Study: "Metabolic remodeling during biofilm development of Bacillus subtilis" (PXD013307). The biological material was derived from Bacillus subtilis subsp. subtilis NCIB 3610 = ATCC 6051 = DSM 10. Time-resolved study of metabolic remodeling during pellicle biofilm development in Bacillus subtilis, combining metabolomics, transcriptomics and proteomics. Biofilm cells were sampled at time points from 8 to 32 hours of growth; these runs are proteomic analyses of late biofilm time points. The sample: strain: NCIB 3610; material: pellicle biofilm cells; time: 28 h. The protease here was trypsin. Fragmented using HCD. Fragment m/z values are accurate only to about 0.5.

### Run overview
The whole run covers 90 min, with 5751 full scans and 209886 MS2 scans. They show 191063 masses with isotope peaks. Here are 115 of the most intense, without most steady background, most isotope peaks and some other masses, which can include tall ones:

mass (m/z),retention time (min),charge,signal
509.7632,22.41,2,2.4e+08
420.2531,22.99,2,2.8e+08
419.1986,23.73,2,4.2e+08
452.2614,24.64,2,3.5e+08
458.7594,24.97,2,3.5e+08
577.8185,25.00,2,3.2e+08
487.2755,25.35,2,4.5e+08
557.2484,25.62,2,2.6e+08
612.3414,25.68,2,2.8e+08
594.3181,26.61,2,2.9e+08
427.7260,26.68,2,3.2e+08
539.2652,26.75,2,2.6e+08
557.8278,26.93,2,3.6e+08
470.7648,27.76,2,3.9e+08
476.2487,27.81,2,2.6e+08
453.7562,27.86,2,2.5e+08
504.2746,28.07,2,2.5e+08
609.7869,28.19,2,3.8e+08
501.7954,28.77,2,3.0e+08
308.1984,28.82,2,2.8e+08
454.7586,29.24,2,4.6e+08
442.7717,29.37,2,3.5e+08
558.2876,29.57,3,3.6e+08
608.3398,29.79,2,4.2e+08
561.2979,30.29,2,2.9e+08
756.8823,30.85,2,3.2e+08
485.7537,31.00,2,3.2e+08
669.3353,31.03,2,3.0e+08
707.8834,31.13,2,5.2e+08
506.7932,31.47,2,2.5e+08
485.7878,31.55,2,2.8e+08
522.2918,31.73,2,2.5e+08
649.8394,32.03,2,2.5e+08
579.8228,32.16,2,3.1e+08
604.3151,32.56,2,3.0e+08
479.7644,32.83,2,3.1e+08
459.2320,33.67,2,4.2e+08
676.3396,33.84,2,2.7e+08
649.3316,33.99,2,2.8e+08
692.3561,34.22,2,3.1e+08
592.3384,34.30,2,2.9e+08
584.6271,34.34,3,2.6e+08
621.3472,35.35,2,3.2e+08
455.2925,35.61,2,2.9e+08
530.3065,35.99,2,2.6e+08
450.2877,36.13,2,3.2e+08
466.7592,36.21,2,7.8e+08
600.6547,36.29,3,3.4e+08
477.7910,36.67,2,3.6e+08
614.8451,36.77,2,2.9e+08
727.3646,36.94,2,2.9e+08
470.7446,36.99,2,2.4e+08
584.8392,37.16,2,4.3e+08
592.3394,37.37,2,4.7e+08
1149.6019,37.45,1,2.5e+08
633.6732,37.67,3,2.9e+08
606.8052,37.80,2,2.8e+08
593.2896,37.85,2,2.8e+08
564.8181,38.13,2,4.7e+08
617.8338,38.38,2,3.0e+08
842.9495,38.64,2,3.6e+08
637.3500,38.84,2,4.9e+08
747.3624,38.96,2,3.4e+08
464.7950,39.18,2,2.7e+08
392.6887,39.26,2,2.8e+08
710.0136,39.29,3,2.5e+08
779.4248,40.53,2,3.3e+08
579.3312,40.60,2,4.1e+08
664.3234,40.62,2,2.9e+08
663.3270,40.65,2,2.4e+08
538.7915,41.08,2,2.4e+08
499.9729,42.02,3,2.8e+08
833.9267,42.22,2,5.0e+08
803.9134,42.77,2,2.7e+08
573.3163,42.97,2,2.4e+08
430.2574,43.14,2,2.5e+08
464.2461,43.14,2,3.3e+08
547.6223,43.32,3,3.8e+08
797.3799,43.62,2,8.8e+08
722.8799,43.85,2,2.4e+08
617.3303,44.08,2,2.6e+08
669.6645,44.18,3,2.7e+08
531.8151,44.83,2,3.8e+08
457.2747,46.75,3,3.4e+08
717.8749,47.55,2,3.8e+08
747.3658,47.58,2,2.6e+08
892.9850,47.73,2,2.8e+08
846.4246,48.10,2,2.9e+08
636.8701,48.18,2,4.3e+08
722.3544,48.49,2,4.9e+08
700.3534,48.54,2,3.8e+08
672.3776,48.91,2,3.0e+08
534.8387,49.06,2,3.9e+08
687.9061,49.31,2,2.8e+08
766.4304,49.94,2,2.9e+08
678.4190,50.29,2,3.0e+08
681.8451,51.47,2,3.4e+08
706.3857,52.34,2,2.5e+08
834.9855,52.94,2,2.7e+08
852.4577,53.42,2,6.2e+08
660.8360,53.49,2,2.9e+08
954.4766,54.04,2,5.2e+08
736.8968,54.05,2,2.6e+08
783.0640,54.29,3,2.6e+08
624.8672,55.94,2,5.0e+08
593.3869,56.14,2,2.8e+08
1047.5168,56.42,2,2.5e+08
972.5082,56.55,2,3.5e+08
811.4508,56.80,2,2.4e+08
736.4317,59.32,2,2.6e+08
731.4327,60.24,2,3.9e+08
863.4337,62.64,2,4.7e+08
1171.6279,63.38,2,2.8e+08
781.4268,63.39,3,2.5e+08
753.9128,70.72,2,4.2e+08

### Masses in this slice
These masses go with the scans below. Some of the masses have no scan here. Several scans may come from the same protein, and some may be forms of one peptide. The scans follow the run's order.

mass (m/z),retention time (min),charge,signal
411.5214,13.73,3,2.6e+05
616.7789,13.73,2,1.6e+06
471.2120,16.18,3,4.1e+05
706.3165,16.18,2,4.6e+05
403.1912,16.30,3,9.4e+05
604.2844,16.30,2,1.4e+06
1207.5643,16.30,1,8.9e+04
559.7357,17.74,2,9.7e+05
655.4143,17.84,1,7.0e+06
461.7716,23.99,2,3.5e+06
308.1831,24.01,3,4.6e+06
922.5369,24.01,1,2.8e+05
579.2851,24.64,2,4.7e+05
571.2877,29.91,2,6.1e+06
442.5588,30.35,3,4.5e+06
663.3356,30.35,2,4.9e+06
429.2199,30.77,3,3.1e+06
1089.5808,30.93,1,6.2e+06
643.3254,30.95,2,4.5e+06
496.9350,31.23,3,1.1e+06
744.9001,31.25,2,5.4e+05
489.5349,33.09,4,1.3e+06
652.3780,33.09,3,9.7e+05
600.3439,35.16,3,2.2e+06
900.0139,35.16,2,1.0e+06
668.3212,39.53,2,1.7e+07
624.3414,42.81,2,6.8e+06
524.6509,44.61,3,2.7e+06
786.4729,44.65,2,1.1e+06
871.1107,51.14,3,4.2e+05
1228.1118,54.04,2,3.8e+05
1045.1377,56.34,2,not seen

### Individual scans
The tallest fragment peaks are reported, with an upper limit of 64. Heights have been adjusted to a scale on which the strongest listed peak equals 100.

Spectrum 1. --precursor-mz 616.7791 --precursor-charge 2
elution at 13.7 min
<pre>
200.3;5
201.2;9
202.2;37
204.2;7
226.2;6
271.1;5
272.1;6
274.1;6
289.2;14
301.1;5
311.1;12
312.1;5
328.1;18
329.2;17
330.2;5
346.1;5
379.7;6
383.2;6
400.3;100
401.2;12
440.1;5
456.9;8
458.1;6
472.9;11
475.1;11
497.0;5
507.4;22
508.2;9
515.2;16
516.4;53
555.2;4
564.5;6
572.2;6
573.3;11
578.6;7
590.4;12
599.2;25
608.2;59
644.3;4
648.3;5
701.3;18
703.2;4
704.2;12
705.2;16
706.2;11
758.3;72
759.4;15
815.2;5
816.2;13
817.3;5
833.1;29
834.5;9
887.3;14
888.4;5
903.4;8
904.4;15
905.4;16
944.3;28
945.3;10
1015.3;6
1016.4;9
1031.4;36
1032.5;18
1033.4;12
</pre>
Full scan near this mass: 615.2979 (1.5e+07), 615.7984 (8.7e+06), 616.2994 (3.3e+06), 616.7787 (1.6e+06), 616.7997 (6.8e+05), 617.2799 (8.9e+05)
Best candidate: SNSGEGGEDPKR
Conf.: confident, 99%
Protein: Glutamate synthase [NADPH] large chain (gltA, P39812)
Interpreted peaks: 202.2 (b(2)), 271.1 (b(3)-H2O), 272.1 (b(3)-NH3), 289.2 (b(3)), 328.1 (b(4)-H2O), 346.1 (b(4)), 379.7 (y(7) 2+), 383.2 (y(3)-NH3), 400.3 (y(3)), 401.2 (y(3) M+1), 456.9 (b(5)-H2O), 472.9 (y(9) 2+), 475.1 (b(5)), 515.2 (y(4)), 516.4 (y(10) 2+), 572.2 (b(7)-NH3), 573.3 (y(11) 2+), 608.2 (prec-H2O 2+), 644.3 (y(5)), 701.3 (y(6)), 758.3 (y(7)), 759.4 (y(7) M+1), 815.2 (b(9)-H2O), 816.2 (b(9)-NH3), 817.3 (b(9)-NH3 M+1), 833.1 (b(9)), 887.3 (y(8)), 888.4 (y(8) M+1), 944.3 (y(9)), 945.3 (y(9) M+1), 1031.4 (y(10)), 1032.5 (y(10) M+1)

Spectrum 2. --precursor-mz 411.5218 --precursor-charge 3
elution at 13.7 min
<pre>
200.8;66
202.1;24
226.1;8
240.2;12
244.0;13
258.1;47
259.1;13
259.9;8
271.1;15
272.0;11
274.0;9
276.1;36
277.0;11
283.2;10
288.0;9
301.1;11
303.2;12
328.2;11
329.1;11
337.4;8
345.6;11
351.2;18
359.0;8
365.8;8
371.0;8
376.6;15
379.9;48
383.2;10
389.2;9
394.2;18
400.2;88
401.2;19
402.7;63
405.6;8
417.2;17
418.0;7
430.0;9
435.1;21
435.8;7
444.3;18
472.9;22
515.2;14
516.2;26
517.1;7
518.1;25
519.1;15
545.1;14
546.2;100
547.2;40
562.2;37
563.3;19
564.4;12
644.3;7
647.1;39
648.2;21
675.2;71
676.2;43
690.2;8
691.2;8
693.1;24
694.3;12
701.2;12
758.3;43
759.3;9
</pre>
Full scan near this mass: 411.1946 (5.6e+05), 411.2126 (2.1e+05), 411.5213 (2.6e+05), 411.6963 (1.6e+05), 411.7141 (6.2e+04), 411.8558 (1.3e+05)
Same neutral mass as scan 1, at another charge and at about the same time. Shared peaks include that scan's y(3), y(4), y(5), y(6), y(7), y(7) 2+, y(9) 2+ and y(10) 2+.
Best candidate: SNSGEGGEDPKR
Conf.: confident, 99%
Protein: Glutamate synthase [NADPH] large chain (gltA, P39812)
Interpreted peaks: 200.8 (y(3) 2+), 202.1 (b(2)), 271.1 (b(3)-H2O), 303.2 (y(2)), 379.9 (y(7) 2+), 400.2 (y(3)), 401.2 (y(3) M+1), 405.6 (prec-H2O 3+), 417.2 (b(9) 2+), 444.3 (y(8) 2+), 472.9 (y(9) 2+), 515.2 (y(4)), 516.2 (y(10) 2+), 644.3 (y(5)), 701.2 (y(6)), 758.3 (y(7)), 759.3 (y(7) M+1)

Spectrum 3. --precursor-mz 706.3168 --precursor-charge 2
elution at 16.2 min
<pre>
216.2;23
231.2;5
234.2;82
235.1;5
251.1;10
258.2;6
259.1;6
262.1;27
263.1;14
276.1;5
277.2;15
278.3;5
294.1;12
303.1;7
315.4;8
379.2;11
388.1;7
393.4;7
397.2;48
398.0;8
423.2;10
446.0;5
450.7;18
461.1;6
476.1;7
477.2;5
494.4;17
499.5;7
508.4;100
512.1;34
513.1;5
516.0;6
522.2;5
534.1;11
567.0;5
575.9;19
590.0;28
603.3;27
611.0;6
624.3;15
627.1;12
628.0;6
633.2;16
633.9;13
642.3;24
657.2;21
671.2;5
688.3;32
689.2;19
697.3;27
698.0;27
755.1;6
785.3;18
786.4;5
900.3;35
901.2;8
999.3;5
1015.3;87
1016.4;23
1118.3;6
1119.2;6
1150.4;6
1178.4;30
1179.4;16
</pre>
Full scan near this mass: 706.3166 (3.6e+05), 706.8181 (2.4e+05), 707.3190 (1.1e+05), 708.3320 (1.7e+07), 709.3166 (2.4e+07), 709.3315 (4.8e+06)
Best candidate: HREAYQDDYSK
Conf.: confident, 99%
Protein: Glutamate synthase [NADPH] large chain (gltA, P39812)
Interpreted peaks: 216.2 (y(2)-H2O), 234.2 (y(2)), 276.1 (b(2)-H2O), 277.2 (b(2)-NH3), 294.1 (b(2)), 379.2 (y(3)-H2O), 397.2 (y(3)), 398.0 (y(3) M+1), 423.2 (b(3)), 450.7 (b(7) 2+ or y(7)-H2O 2+), 476.1 (b(4)-H2O), 508.4 (b(8) 2+), 512.1 (y(4)), 513.1 (y(4) M+1), 627.1 (y(5)), 628.0 (y(5) M+1), 633.2 (b(10) 2+), 657.2 (b(5)), 697.3 (prec-H2O 2+), 785.3 (b(6)), 786.4 (b(6) M+1), 900.3 (b(7)), 901.2 (b(7) M+1), 1015.3 (b(8)), 1016.4 (b(8) M+1), 1118.3 (y(9)), 1150.4 (a(9)), 1178.4 (b(9)), 1179.4 (b(9) M+1)

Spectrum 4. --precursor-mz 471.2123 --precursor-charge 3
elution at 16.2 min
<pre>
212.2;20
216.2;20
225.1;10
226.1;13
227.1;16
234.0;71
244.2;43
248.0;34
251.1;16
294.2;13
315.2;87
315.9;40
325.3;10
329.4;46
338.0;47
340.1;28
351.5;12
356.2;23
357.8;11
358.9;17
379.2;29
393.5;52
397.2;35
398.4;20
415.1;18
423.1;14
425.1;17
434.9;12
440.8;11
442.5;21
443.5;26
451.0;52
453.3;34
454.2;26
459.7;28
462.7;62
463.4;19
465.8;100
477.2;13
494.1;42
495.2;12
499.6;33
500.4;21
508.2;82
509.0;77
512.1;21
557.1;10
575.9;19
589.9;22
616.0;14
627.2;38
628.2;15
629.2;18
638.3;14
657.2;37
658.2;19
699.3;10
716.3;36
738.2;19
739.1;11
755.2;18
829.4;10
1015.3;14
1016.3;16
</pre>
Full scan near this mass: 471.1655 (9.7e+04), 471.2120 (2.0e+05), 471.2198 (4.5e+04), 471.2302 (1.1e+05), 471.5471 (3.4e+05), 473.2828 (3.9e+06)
The same neutral mass as scan 3, in a different charge state and at about the same time. Recurring here: scan 3's b(3), b(5), b(8), b(8) 2+, y(2), y(3), y(4) and y(5).
Best candidate: HREAYQDDYSK
Conf.: confident, 99%
Protein: Glutamate synthase [NADPH] large chain (gltA, P39812)
Interpreted peaks: 212.2 (b(3) 2+), 234.0 (y(2)), 294.2 (b(2)), 329.4 (b(5) 2+), 393.5 (b(6) 2+ or b(9) 3+), 397.2 (y(3)), 423.1 (b(3)), 451.0 (b(7) 2+), 459.7 (y(7) 2+), 477.2 (b(4)-NH3), 494.1 (b(4)), 508.2 (b(8) 2+), 512.1 (y(4)), 589.9 (b(9) 2+), 627.2 (y(5)), 628.2 (y(5) M+1), 657.2 (b(5)), 658.2 (b(5) M+1), 738.2 (y(6)-NH3), 739.1 (y(6)-NH3 M+1), 755.2 (y(6)), 1015.3 (b(8))

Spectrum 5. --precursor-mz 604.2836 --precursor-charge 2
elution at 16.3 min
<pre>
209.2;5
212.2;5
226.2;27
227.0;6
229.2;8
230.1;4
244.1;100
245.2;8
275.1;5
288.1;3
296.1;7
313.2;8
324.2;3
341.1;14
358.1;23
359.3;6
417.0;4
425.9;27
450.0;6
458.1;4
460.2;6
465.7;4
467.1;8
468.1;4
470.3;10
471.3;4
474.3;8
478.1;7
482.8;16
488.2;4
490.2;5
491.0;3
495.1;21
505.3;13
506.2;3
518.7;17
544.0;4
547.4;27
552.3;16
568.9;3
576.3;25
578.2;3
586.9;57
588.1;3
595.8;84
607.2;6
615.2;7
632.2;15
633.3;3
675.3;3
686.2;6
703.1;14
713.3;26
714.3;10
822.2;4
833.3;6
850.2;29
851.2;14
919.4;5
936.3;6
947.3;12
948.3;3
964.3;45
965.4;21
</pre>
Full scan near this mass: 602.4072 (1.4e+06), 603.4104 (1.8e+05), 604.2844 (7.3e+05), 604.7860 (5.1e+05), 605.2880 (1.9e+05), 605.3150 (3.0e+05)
Best candidate: NGGEHHAFNPK
Conf.: confident, 99%
Protein: Glutamate synthase [NADPH] large chain (gltA, P39812)
Interpreted peaks: 229.2 (b(3)), 244.1 (y(2)), 341.1 (b(4)-NH3 or y(3)-NH3), 358.1 (b(4) or y(3)), 425.9 (y(7) 2+ or b(8) 2+), 467.1 (a(5)), 478.1 (b(5)-NH3), 482.8 (b(9) 2+), 488.2 (y(4)-NH3), 490.2 (y(8) 2+), 495.1 (b(5)), 505.3 (y(4)), 506.2 (y(4) M+1), 518.7 (y(9) 2+), 547.4 (y(10) 2+), 576.3 (y(5)), 615.2 (b(6)-NH3), 632.2 (b(6)), 633.3 (b(6) M+1), 686.2 (b(7)-NH3), 703.1 (b(7)), 713.3 (y(6)), 714.3 (y(6) M+1), 850.2 (b(8) or y(7)), 936.3 (a(9)), 947.3 (b(9)-NH3), 948.3 (b(9)-NH3 M+1), 964.3 (b(9)), 965.4 (b(9) M+1)

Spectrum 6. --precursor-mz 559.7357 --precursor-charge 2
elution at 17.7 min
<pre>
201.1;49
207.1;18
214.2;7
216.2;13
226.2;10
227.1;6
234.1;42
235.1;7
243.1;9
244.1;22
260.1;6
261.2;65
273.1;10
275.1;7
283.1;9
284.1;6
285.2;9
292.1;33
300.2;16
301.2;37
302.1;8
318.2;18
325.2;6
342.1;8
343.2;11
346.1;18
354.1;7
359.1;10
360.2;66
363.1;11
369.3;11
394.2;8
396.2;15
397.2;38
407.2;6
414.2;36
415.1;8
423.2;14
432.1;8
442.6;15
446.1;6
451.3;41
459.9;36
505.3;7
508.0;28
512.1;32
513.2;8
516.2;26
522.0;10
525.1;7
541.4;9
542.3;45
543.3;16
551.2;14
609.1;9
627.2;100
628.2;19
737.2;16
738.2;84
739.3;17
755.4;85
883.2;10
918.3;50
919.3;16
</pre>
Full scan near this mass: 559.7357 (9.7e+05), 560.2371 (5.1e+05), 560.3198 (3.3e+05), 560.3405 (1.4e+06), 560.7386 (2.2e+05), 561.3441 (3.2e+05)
Relative to scan 4, this peptide measures about 293.16 Da lighter. Recurring here: that scan's y(2), y(3), y(4), y(5), y(6) and y(7) 2+. Moved by the same mass: scan 4's b(4) to 201.1 (b(2) here).
Best candidate: EAYQDDYSK
Conf.: confident, 99%
Protein: Glutamate synthase [NADPH] large chain (gltA, P39812)
Interpreted peaks: 201.1 (b(2)), 216.2 (y(2)-H2O), 234.1 (y(2)), 346.1 (b(3)-H2O), 397.2 (y(3)), 459.9 (y(7) 2+), 512.1 (y(4)), 513.2 (y(4) M+1), 627.2 (y(5)), 628.2 (y(5) M+1), 755.4 (y(6)), 918.3 (y(7)), 919.3 (y(7) M+1)

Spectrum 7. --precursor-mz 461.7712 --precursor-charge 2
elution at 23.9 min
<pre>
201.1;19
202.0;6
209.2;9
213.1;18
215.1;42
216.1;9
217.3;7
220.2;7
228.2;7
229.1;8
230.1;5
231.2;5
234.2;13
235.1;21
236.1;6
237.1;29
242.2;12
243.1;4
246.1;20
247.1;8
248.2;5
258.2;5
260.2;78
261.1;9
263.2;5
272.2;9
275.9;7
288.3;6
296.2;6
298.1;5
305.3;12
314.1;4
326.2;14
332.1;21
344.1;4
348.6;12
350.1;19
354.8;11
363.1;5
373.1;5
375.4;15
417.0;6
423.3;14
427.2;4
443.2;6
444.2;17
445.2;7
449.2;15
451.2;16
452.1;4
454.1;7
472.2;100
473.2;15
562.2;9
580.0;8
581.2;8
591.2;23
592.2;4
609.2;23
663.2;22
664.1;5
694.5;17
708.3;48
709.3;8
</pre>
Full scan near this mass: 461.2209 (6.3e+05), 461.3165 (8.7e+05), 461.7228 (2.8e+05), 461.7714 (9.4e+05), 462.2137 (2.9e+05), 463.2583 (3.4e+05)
Best candidate: TIVHPDLK
Conf.: confident, 99%
Protein: Glutamate synthase [NADPH] large chain (gltA, P39812)
Interpreted peaks: 215.1 (b(2)), 260.2 (y(2)), 305.3 (y(5) 2+), 314.1 (b(3)), 354.8 (y(6) 2+), 451.2 (b(4)), 452.1 (b(4) M+1), 472.2 (y(4)), 473.2 (y(4) M+1), 591.2 (y(5)-H2O), 609.2 (y(5)), 708.3 (y(6)), 709.3 (y(6) M+1)

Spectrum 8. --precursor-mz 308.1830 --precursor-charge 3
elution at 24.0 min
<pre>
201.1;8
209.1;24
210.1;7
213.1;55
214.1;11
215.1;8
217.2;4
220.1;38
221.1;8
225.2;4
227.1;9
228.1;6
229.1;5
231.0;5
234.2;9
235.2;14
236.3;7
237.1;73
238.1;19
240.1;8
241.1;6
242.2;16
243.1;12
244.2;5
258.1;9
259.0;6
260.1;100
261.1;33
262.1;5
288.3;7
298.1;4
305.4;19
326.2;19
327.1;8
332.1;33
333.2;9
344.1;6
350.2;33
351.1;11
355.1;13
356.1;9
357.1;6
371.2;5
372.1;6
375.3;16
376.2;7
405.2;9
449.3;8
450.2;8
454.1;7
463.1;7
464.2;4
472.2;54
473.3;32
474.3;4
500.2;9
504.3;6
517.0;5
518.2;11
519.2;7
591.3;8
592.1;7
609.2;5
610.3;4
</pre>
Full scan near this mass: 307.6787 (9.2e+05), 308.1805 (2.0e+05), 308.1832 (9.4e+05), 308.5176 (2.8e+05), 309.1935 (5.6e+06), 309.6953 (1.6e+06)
Same neutral mass as scan 7, at another charge and at about the same time. Shared peaks include scan 7's y(2), y(4), y(5), y(5) 2+ and y(6) 2+.
Best candidate: TIVHPDLK
Conf.: probable, 95%
Protein: Glutamate synthase [NADPH] large chain (gltA, P39812)
Interpreted peaks: 237.1 (y(4) 2+ or y(6) 3+), 242.2 (y(2)-H2O), 260.1 (y(2)), 305.4 (y(5) 2+), 332.1 (b(6) 2+), 355.1 (y(6) 2+), 375.3 (y(3)), 472.2 (y(4)), 609.2 (y(5))

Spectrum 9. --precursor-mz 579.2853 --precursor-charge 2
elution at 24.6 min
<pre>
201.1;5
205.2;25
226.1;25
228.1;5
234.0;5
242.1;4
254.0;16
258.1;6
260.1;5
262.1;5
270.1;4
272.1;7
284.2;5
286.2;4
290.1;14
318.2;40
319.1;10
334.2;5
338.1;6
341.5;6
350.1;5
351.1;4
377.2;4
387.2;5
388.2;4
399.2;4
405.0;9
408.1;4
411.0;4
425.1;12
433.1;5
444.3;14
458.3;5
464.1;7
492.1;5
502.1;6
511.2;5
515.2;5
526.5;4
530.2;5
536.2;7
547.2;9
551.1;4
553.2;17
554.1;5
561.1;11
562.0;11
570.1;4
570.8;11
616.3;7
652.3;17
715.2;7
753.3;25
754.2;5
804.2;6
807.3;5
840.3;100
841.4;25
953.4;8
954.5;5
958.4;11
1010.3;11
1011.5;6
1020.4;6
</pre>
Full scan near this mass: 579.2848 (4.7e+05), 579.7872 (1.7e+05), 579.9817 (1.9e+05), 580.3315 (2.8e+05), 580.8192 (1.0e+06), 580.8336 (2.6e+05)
Best candidate: M(+15.99)GISTVQSYR
Conf.: confident, 99%
Protein: Glutamate synthase [NADPH] large chain (gltA, P39812)
Interpreted peaks: 205.2 (b(2)), 290.1 (a(3)), 318.2 (b(3)), 338.1 (y(2)), 387.2 (b(4)-H2O), 405.0 (b(4)), 408.1 (y(3)-NH3), 425.1 (y(3)), 536.2 (y(4)-NH3), 553.2 (y(4)), 554.1 (y(4) M+1), 652.3 (y(5)), 715.2 (b(7)-H2O), 753.3 (y(6)), 754.2 (y(6) M+1), 840.3 (y(7)), 841.4 (y(7) M+1), 953.4 (y(8)), 954.5 (y(8) M+1), 1010.3 (y(9)), 1011.5 (y(9) M+1)

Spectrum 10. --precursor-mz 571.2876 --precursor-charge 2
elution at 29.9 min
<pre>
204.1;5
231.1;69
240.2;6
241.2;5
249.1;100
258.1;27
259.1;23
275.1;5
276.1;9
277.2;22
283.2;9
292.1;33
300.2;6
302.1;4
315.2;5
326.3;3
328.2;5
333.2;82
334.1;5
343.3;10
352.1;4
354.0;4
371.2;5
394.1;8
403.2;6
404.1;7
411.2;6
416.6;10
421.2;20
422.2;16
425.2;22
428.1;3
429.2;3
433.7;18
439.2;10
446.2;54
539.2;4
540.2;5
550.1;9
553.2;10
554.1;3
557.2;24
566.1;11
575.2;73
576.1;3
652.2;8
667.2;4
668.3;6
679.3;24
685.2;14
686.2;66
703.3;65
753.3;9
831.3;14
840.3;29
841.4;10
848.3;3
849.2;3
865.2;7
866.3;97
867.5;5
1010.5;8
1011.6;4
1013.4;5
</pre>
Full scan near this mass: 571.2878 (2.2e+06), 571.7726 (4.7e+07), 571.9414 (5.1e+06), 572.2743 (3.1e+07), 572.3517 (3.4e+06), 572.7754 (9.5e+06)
Compared with scan 9, this peptide measures about 16.00 Da lighter. Recurring here: that scan's y(3), y(4), y(5), y(6), y(7) and y(9). Moved by the same mass: scan 9's b(3) to 302.1.
Best candidate: MGISTVQSYR
Conf.: probable, 90%
Protein: Glutamate synthase [NADPH] large chain (gltA, P39812)
Interpreted peaks: 302.1 (b(3)), 371.2 (b(4)-H2O), 425.2 (y(3)), 553.2 (y(4)), 554.1 (y(4) M+1), 652.2 (y(5)), 753.3 (y(6)), 840.3 (y(7)), 841.4 (y(7) M+1), 1010.5 (y(9)), 1011.6 (y(9) M+1)

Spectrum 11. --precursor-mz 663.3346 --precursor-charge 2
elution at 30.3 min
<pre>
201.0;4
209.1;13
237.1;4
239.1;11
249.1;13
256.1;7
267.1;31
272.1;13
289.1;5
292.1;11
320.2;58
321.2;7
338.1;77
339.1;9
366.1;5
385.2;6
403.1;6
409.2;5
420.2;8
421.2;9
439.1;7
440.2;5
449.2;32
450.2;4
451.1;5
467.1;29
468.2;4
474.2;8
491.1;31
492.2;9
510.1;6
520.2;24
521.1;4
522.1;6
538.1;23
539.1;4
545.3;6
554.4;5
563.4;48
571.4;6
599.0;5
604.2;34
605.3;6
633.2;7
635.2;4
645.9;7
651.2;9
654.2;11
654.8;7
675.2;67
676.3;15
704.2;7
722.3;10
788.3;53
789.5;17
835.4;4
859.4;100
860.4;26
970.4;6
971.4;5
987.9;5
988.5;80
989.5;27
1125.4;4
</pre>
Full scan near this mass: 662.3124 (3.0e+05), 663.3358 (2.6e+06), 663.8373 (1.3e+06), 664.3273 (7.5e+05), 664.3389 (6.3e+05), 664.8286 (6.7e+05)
Best candidate: EAHEALAIAMNR
Conf.: confident, 99%
Protein: Glutamate synthase [NADPH] large chain (gltA, P39812)
Interpreted peaks: 201.0 (b(2)), 272.1 (y(2)-NH3), 289.1 (y(2)), 338.1 (b(3) or y(6) 2+), 403.1 (y(3)-NH3), 420.2 (y(3)), 439.1 (a(4)), 449.2 (b(4)-H2O), 450.2 (b(4)-H2O M+1), 467.1 (b(4)), 468.2 (b(4) M+1), 474.2 (y(4)-NH3), 491.1 (y(4)), 492.2 (y(4) M+1), 510.1 (a(5)), 520.2 (b(5)-H2O), 538.1 (b(5)), 539.1 (b(5) M+1), 563.4 (y(10) 2+), 604.2 (y(5)), 605.3 (y(5) M+1), 633.2 (b(6)-H2O), 651.2 (b(6)), 654.2 (prec-H2O 2+), 675.2 (y(6)), 676.3 (y(6) M+1), 704.2 (b(7)-H2O), 722.3 (b(7)), 788.3 (y(7)), 789.5 (y(7) M+1), 835.4 (b(8)), 859.4 (y(8)), 860.4 (y(8) M+1), 970.4 (y(9)-H2O), 988.5 (y(9)), 989.5 (y(9) M+1), 1125.4 (y(10))

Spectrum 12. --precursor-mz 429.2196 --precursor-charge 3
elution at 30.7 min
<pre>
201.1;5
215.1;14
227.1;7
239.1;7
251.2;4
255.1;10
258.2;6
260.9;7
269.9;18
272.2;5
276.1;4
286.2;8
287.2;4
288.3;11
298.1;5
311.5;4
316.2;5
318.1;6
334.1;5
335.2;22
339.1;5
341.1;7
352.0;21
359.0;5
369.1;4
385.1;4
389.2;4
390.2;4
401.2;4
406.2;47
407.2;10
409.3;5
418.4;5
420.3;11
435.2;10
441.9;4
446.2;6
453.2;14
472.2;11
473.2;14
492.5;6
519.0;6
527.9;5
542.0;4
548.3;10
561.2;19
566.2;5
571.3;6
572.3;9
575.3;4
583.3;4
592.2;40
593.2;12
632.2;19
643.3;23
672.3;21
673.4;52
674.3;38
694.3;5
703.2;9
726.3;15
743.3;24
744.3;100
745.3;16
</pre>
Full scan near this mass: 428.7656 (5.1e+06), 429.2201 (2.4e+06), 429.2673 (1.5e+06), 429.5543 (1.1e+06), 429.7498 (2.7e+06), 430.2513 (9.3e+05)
Best candidate: TIHTLQWAC(+57.02)R
Conf.: confident, 99%
Protein: Glutamate synthase [NADPH] large chain (gltA, P39812)
Interpreted peaks: 215.1 (b(2)), 318.1 (y(2)-NH3), 335.2 (y(2)), 389.2 (y(3)-NH3), 406.2 (y(3)), 407.2 (y(3) M+1), 435.2 (b(4)-H2O), 453.2 (b(4)), 548.3 (b(5)-H2O), 566.2 (b(5)), 592.2 (y(4)), 593.2 (y(4) M+1), 694.3 (b(6))

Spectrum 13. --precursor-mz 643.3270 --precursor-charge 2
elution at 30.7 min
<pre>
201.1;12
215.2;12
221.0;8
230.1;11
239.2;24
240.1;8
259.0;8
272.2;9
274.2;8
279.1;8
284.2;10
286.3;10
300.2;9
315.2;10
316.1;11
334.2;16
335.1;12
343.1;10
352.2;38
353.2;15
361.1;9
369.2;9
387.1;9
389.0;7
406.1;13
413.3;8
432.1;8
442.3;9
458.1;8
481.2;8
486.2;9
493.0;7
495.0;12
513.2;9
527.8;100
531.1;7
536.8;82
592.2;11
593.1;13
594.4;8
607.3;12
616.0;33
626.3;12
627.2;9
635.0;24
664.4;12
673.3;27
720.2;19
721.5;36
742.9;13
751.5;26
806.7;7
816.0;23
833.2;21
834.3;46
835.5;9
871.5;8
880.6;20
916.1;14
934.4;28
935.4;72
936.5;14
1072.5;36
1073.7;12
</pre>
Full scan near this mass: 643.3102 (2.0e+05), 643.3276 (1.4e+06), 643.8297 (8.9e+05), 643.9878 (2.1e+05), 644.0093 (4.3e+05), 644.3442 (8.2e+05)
The same neutral mass as scan 12, in a different charge state and at about the same time. Recurring here: scan 12's b(2), y(3) and y(4).
Best candidate: TIHTLQWAC(+57.02)R
Conf.: confident, 99%
Protein: Glutamate synthase [NADPH] large chain (gltA, P39812)
Interpreted peaks: 215.2 (b(2)), 334.2 (b(3)-H2O), 352.2 (b(3)), 389.0 (y(3)-NH3), 406.1 (y(3)), 592.2 (y(4)), 720.2 (y(5)), 833.2 (y(6)), 880.6 (b(7)), 934.4 (y(7))

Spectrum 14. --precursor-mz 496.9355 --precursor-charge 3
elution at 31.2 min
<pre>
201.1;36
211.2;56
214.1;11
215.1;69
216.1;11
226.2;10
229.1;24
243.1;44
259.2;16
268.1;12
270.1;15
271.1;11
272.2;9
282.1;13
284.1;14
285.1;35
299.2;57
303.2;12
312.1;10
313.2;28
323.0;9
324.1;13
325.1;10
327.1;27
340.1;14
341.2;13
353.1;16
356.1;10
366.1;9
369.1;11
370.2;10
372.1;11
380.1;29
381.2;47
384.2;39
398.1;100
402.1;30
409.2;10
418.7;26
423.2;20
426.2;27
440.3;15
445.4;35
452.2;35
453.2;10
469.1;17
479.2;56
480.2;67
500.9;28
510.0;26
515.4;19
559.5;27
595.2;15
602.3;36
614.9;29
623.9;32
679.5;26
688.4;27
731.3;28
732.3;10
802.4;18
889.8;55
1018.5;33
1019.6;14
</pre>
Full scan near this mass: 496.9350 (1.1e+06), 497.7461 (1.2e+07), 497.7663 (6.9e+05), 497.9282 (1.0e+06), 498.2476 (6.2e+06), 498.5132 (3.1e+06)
Best candidate: LEEVESAESIVKR
Conf.: confident, 99%
Protein: Glutamate synthase [NADPH] large chain (gltA, P39812)
Interpreted peaks: 215.1 (a(2)), 243.1 (b(2)), 285.1 (y(2)-H2O), 303.2 (y(2)), 366.1 (y(6) 2+), 372.1 (b(3)), 380.1 (b(7) 2+), 384.2 (y(3)-H2O), 402.1 (y(3) or y(7) 2+), 445.4 (y(8) 2+), 510.0 (y(9) 2+), 515.4 (y(4)), 559.5 (y(10) 2+), 602.3 (y(5)), 623.9 (y(11) 2+), 688.4 (y(12) 2+), 731.3 (y(6)), 732.3 (y(6) M+1), 802.4 (y(7)), 1018.5 (y(9)), 1019.6 (y(9) M+1)

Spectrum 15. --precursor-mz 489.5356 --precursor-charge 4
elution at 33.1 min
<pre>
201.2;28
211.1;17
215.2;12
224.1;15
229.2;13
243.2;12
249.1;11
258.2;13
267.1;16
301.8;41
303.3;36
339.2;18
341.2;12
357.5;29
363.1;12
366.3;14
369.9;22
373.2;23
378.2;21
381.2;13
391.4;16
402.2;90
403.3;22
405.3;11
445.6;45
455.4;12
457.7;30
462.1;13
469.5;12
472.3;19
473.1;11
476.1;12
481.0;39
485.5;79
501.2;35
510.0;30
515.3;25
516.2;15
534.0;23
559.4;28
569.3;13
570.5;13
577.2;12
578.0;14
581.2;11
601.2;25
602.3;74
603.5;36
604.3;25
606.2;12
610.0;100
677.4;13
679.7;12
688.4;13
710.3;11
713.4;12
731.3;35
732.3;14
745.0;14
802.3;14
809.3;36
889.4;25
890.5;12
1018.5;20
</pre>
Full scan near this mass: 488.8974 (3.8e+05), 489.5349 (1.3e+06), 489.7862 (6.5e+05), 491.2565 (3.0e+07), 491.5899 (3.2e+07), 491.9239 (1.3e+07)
Compared with scan 14, this peptide measures about 466.33 Da heavier. Shared peaks include scan 14's y(6), y(6) 2+, y(7), y(8) 2+, y(9), y(9) 2+, y(10) 2+ and y(12) 2+.
Best candidate: KPLKLEEVESAESIVKR
Conf.: confident, 99%
Protein: Glutamate synthase [NADPH] large chain (gltA, P39812)
Interpreted peaks: 258.2 (y(4) 2+), 301.8 (y(5) 2+), 303.3 (y(2)), 339.2 (b(3)), 366.3 (y(6) 2+), 402.2 (y(3)), 403.3 (y(3) M+1), 445.6 (y(8) 2+), 469.5 (b(8) 2+), 481.0 (b(13) 3+), 510.0 (y(9) 2+), 515.3 (y(4)), 534.0 (b(9) 2+), 559.4 (y(10) 2+), 602.3 (y(5)), 603.5 (y(5) M+1), 610.0 (y(16) 3+), 677.4 (b(12) 2+), 688.4 (y(12) 2+), 713.4 (y(6)-H2O), 731.3 (y(6)), 732.3 (y(6) M+1), 745.0 (y(13) 2+), 802.3 (y(7)), 809.3 (y(14) 2+), 889.4 (y(8)), 890.5 (y(8) M+1), 1018.5 (y(9))

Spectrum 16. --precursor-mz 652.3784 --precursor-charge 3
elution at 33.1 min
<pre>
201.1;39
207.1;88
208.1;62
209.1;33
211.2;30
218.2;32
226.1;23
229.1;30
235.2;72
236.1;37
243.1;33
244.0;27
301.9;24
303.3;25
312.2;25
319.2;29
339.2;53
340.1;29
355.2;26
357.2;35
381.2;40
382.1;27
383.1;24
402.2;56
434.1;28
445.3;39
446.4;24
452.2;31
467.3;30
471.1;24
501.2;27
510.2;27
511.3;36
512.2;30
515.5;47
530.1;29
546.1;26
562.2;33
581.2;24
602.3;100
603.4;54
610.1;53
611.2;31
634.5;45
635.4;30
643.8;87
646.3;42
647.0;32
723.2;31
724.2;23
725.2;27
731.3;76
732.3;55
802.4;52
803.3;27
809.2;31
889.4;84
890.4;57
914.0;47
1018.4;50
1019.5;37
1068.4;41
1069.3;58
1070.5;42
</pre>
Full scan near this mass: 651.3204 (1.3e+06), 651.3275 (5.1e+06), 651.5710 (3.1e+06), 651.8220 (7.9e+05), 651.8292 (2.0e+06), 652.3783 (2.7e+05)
The same neutral mass as scan 15, at another charge and at about the same time. Recurring here: scan 15's y(5), y(6), y(7), y(8), y(8) 2+, y(9), y(9) 2+ and y(14) 2+.
Best candidate: KPLKLEEVESAESIVKR
Conf.: confident, 99%
Protein: Glutamate synthase [NADPH] large chain (gltA, P39812)
Interpreted peaks: 226.1 (b(2)), 303.3 (y(2)), 339.2 (b(3)), 355.2 (b(6) 2+), 402.2 (y(3)), 445.3 (y(8) 2+), 467.3 (b(4)), 501.2 (y(9)-NH3 2+ or y(9)-H2O 2+), 510.2 (y(9) 2+), 602.3 (y(5)), 646.3 (prec-H2O 3+), 731.3 (y(6)), 802.4 (y(7)), 803.3 (y(7) M+1), 809.2 (y(14) 2+), 889.4 (y(8)), 890.4 (y(8) M+1), 914.0 (y(16) 2+), 1018.4 (y(9)), 1019.5 (y(9) M+1)

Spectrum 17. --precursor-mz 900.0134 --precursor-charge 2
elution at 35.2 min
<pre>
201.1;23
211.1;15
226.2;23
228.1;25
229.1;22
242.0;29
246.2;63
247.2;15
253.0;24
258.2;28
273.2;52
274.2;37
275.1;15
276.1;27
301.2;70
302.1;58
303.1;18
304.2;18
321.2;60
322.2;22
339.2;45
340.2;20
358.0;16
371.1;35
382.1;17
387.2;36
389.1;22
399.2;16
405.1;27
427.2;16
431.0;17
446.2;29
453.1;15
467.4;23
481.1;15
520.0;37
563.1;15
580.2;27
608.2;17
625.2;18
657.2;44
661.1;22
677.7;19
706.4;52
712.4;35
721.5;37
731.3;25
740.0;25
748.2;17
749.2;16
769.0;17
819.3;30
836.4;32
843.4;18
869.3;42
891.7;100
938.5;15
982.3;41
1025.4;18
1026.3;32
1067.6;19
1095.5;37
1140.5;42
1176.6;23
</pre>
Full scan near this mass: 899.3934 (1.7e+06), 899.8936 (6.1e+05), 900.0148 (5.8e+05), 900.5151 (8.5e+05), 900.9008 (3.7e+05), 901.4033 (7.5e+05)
Relative to scan 15, the neutral mass is about 156.10 Da lighter. Shared peaks include that scan's b(3). Moved by the same mass: scan 15's y(3) to 246.2 (y(2) here), y(5) to 446.2 (y(4) here).
Best candidate: KPLKLEEVESAESIVK
Conf.: confident, 99%
Protein: Glutamate synthase [NADPH] large chain (gltA, P39812)
Interpreted peaks: 226.2 (b(2)), 228.1 (y(2)-H2O), 246.2 (y(2)), 321.2 (b(3)-H2O), 339.2 (b(3)), 446.2 (y(4)), 467.4 (b(4)), 580.2 (b(5)), 836.4 (y(15) 2+)

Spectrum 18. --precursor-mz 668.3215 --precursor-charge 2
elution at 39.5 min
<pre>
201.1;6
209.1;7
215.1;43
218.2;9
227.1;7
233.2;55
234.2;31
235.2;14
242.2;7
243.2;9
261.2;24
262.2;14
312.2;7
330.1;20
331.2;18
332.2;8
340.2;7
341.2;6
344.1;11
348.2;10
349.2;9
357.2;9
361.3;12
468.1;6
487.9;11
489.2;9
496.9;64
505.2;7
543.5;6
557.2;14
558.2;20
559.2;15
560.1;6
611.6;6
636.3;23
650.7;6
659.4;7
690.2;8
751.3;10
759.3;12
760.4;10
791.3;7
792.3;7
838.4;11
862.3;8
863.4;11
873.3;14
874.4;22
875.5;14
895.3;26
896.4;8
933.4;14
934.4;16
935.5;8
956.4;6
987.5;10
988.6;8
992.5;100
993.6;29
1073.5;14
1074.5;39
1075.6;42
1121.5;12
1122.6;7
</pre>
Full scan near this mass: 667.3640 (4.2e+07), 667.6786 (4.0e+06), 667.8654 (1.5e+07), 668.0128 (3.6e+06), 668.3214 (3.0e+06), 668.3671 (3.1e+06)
Best candidate: TLEPGSDFQWR
Conf.: confident, 99%
Protein: Glutamate synthase [NADPH] large chain (gltA, P39812)
Interpreted peaks: 215.1 (b(2)), 344.1 (b(3)), 361.3 (y(2)), 489.2 (y(3)), 496.9 (y(8) 2+), 636.3 (y(4)), 659.4 (prec-H2O 2+), 751.3 (y(5)), 838.4 (y(6)), 895.3 (y(7)), 896.4 (y(7) M+1), 992.5 (y(8)), 993.6 (y(8) M+1), 1121.5 (y(9)), 1122.6 (y(9) M+1)

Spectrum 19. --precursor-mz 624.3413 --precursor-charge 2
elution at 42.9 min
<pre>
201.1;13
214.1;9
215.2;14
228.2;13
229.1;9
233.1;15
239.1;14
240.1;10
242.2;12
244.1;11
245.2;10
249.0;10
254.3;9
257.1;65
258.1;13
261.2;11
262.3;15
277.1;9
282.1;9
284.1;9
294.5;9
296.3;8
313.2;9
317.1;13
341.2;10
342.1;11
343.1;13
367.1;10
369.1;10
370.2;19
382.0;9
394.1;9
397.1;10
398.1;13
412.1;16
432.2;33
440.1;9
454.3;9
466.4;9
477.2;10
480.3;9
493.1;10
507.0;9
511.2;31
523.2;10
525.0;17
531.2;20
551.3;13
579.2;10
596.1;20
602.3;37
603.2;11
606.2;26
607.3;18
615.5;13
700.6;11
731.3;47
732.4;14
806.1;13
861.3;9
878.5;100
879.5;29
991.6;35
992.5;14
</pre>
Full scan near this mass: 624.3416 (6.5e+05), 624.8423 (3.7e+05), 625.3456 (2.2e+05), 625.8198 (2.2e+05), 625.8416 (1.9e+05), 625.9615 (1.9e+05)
Best candidate: GAQIFEAVGISR
Conf.: confident, 99%
Protein: Glutamate synthase [NADPH] large chain (gltA, P39812)
Interpreted peaks: 239.1 (b(3)-H2O), 244.1 (y(2)-H2O), 257.1 (b(3)), 262.3 (y(2)), 342.1 (a(4)), 370.2 (b(4)), 432.2 (y(4)), 531.2 (y(5)), 602.3 (y(6)), 603.2 (y(6) M+1), 615.5 (prec-H2O 2+), 731.3 (y(7)), 732.4 (y(7) M+1), 878.5 (y(8)), 879.5 (y(8) M+1), 991.6 (y(9)), 992.5 (y(9) M+1)

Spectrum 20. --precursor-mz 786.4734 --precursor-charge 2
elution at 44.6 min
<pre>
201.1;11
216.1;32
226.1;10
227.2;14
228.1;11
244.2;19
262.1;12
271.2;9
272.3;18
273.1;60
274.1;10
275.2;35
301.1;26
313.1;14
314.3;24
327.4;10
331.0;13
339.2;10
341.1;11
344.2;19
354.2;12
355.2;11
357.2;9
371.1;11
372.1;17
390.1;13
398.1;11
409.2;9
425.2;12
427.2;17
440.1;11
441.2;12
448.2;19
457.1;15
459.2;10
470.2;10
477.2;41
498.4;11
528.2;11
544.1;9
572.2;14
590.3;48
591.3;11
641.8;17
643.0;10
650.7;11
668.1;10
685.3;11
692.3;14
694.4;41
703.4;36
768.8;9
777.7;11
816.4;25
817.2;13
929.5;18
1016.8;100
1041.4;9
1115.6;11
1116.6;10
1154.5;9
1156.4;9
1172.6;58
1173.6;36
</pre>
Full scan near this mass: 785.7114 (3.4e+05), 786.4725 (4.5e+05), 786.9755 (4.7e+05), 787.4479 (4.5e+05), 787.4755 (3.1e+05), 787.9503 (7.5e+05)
Best candidate: AISQGVSLLILSDKK
Conf.: confident, 99%
Protein: Glutamate synthase [NADPH] large chain (gltA, P39812)
Interpreted peaks: 275.2 (y(2)), 372.1 (a(4) or y(3)-H2O), 390.1 (y(3)), 440.1 (b(5)-NH3), 457.1 (b(5)), 477.2 (y(4)), 528.2 (a(6)), 590.3 (y(5)), 591.3 (y(5) M+1), 685.3 (y(6)-H2O or y(13)-H2O 2+), 694.4 (y(13) 2+), 703.4 (y(6)), 777.7 (prec-H2O 2+), 816.4 (y(7)), 817.2 (y(7) M+1), 929.5 (y(8)), 1115.6 (y(10)), 1116.6 (y(10) M+1), 1172.6 (y(11)), 1173.6 (y(11) M+1)

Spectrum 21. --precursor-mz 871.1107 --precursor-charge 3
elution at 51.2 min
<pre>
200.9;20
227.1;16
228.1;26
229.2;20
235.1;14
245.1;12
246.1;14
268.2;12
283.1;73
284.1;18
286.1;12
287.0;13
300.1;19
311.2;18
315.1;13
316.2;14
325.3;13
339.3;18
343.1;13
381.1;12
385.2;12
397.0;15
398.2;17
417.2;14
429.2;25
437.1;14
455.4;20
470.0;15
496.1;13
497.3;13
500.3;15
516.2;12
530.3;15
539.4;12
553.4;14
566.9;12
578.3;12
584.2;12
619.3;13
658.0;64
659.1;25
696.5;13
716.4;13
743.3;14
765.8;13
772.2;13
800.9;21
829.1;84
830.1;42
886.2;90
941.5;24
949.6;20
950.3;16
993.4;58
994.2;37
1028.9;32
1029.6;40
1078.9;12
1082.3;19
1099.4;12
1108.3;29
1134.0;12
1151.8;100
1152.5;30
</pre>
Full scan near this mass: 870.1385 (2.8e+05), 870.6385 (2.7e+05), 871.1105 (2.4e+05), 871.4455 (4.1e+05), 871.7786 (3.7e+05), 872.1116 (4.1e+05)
Best candidate: YFSGTASQLGGIDLQTIAEEAQRR
Conf.: confident, 99%
Protein: Glutamate synthase [NADPH] large chain (gltA, P39812)
Interpreted peaks: 283.1 (a(2)), 311.2 (b(2)), 398.2 (b(3)), 437.1 (b(4)-H2O), 455.4 (b(4)), 530.3 (y(4)), 658.0 (y(11) 2+), 772.2 (y(13) 2+), 800.9 (y(14) 2+), 829.1 (y(15) 2+), 949.6 (y(17) 2+), 993.4 (y(18) 2+), 1028.9 (y(19) 2+), 1078.9 (y(20) 2+)

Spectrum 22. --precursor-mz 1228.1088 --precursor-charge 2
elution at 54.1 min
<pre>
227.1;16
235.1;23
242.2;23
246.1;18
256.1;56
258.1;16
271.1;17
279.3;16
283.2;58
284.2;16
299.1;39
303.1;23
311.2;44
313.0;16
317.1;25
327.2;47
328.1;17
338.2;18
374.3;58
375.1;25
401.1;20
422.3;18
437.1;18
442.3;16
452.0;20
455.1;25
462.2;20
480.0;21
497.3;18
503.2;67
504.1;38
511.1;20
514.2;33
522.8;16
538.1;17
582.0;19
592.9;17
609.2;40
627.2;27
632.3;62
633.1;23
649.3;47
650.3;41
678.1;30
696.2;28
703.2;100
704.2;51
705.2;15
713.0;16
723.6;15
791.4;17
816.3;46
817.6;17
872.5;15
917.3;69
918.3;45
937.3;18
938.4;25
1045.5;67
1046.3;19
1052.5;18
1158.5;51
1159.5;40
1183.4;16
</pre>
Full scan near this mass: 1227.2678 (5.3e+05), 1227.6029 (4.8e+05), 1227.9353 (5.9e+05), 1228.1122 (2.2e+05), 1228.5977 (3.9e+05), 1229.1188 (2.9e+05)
Compared with scan 21, the neutral mass is about 156.11 Da lighter. Recurring here: that scan's b(2) and b(4). Moved by the same mass: scan 21's y(4) to 374.3 (y(3) here).
Best candidate: YFSGTASQLGGIDLQTIAEEAQR
Conf.: confident, 99%
Protein: Glutamate synthase [NADPH] large chain (gltA, P39812)
Interpreted peaks: 283.2 (a(2)), 303.1 (y(2)), 311.2 (b(2)), 374.3 (y(3)), 437.1 (b(4)-H2O), 455.1 (b(4)), 503.2 (y(4)), 538.1 (b(5)-H2O), 609.2 (b(6)-H2O), 627.2 (b(6)), 632.3 (y(5)), 633.1 (y(5) M+1), 696.2 (b(7)-H2O), 703.2 (y(6)), 704.2 (y(6) M+1), 816.3 (y(7)), 917.3 (y(8)), 918.3 (y(8) M+1), 937.3 (b(9)-H2O), 938.4 (b(9)-NH3), 1045.5 (y(9)), 1046.3 (y(9) M+1), 1052.5 (b(11)-NH3), 1158.5 (y(10)), 1159.5 (y(10) M+1)

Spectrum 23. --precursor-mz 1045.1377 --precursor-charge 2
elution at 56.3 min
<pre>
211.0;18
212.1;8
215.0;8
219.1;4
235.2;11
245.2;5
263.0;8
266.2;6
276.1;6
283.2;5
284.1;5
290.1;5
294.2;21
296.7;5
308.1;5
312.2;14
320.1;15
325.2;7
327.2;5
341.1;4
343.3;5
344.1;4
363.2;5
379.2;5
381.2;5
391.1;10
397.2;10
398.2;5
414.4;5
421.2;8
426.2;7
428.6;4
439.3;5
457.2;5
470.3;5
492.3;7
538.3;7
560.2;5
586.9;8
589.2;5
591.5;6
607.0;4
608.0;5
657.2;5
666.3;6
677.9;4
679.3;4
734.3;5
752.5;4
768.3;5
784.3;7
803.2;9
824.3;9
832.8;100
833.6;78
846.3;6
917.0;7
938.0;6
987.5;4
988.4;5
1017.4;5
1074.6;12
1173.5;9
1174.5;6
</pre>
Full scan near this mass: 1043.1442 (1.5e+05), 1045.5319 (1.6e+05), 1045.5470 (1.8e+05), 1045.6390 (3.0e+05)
Best candidate: LTPIPPLLAVSALHQHLIR
Conf.: confident, 99%
Protein: Glutamate synthase [NADPH] large chain (gltA, P39812)
Interpreted peaks: 215.0 (b(2)), 284.1 (a(3)), 294.2 (b(3)-H2O), 312.2 (b(3)), 397.2 (a(4)), 538.3 (y(4)), 591.5 (a(6)), 666.3 (y(5)), 803.2 (y(6)), 824.3 (y(15)-H2O 2+), 832.8 (y(15) 2+), 987.5 (y(8)), 1074.6 (y(9)), 1173.5 (y(10) or b(12))

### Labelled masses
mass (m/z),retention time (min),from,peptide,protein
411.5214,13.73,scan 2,SNSGEGGEDPKR,gltA
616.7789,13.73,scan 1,SNSGEGGEDPKR,gltA
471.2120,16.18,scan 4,HREAYQDDYSK,gltA
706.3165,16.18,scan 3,HREAYQDDYSK,gltA
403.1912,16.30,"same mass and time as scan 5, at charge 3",NGGEHHAFNPK,gltA
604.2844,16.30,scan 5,NGGEHHAFNPK,gltA
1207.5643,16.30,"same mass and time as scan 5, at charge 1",NGGEHHAFNPK,gltA
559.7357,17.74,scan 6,EAYQDDYSK,gltA
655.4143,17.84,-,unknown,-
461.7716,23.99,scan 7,TIVHPDLK,gltA
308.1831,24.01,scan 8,TIVHPDLK,gltA
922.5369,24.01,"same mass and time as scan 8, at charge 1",TIVHPDLK,gltA
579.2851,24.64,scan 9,M(+15.99)GISTVQSYR,gltA
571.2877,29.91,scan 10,MGISTVQSYR,gltA
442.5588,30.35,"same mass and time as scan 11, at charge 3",EAHEALAIAMNR,gltA
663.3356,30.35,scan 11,EAHEALAIAMNR,gltA
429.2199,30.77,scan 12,TIHTLQWAC(+57.02)R,gltA
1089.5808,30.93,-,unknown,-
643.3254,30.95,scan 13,TIHTLQWAC(+57.02)R,gltA
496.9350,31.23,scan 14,LEEVESAESIVKR,gltA
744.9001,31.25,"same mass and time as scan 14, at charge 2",LEEVESAESIVKR,gltA
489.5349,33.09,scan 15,KPLKLEEVESAESIVKR,gltA
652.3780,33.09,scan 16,KPLKLEEVESAESIVKR,gltA
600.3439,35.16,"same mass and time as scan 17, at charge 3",KPLKLEEVESAESIVK,gltA
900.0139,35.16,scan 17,KPLKLEEVESAESIVK,gltA
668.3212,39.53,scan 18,TLEPGSDFQWR,gltA
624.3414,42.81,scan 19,GAQIFEAVGISR,gltA
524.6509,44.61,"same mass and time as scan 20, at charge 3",AISQGVSLLILSDKK,gltA
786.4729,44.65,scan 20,AISQGVSLLILSDKK,gltA
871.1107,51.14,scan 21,YFSGTASQLGGIDLQTIAEEAQRR,gltA
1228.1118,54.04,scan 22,YFSGTASQLGGIDLQTIAEEAQR,gltA
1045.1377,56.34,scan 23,LTPIPPLLAVSALHQHLIR,gltA

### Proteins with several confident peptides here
- Scans 1, 2, 3, 4, 5, 6, 7, 8, 9, 10, 11, 12, 13, 14, 15, 16, 17, 18, 19, 20, 21, 22 and 23: 17 peptides of Glutamate synthase [NADPH] large chain (gltA, P39812). These scans cover residues 574-581, 607-621, 626-644, 721-742, 748-814, 847-863, 877-888 and 893-904 of its 1520 residues.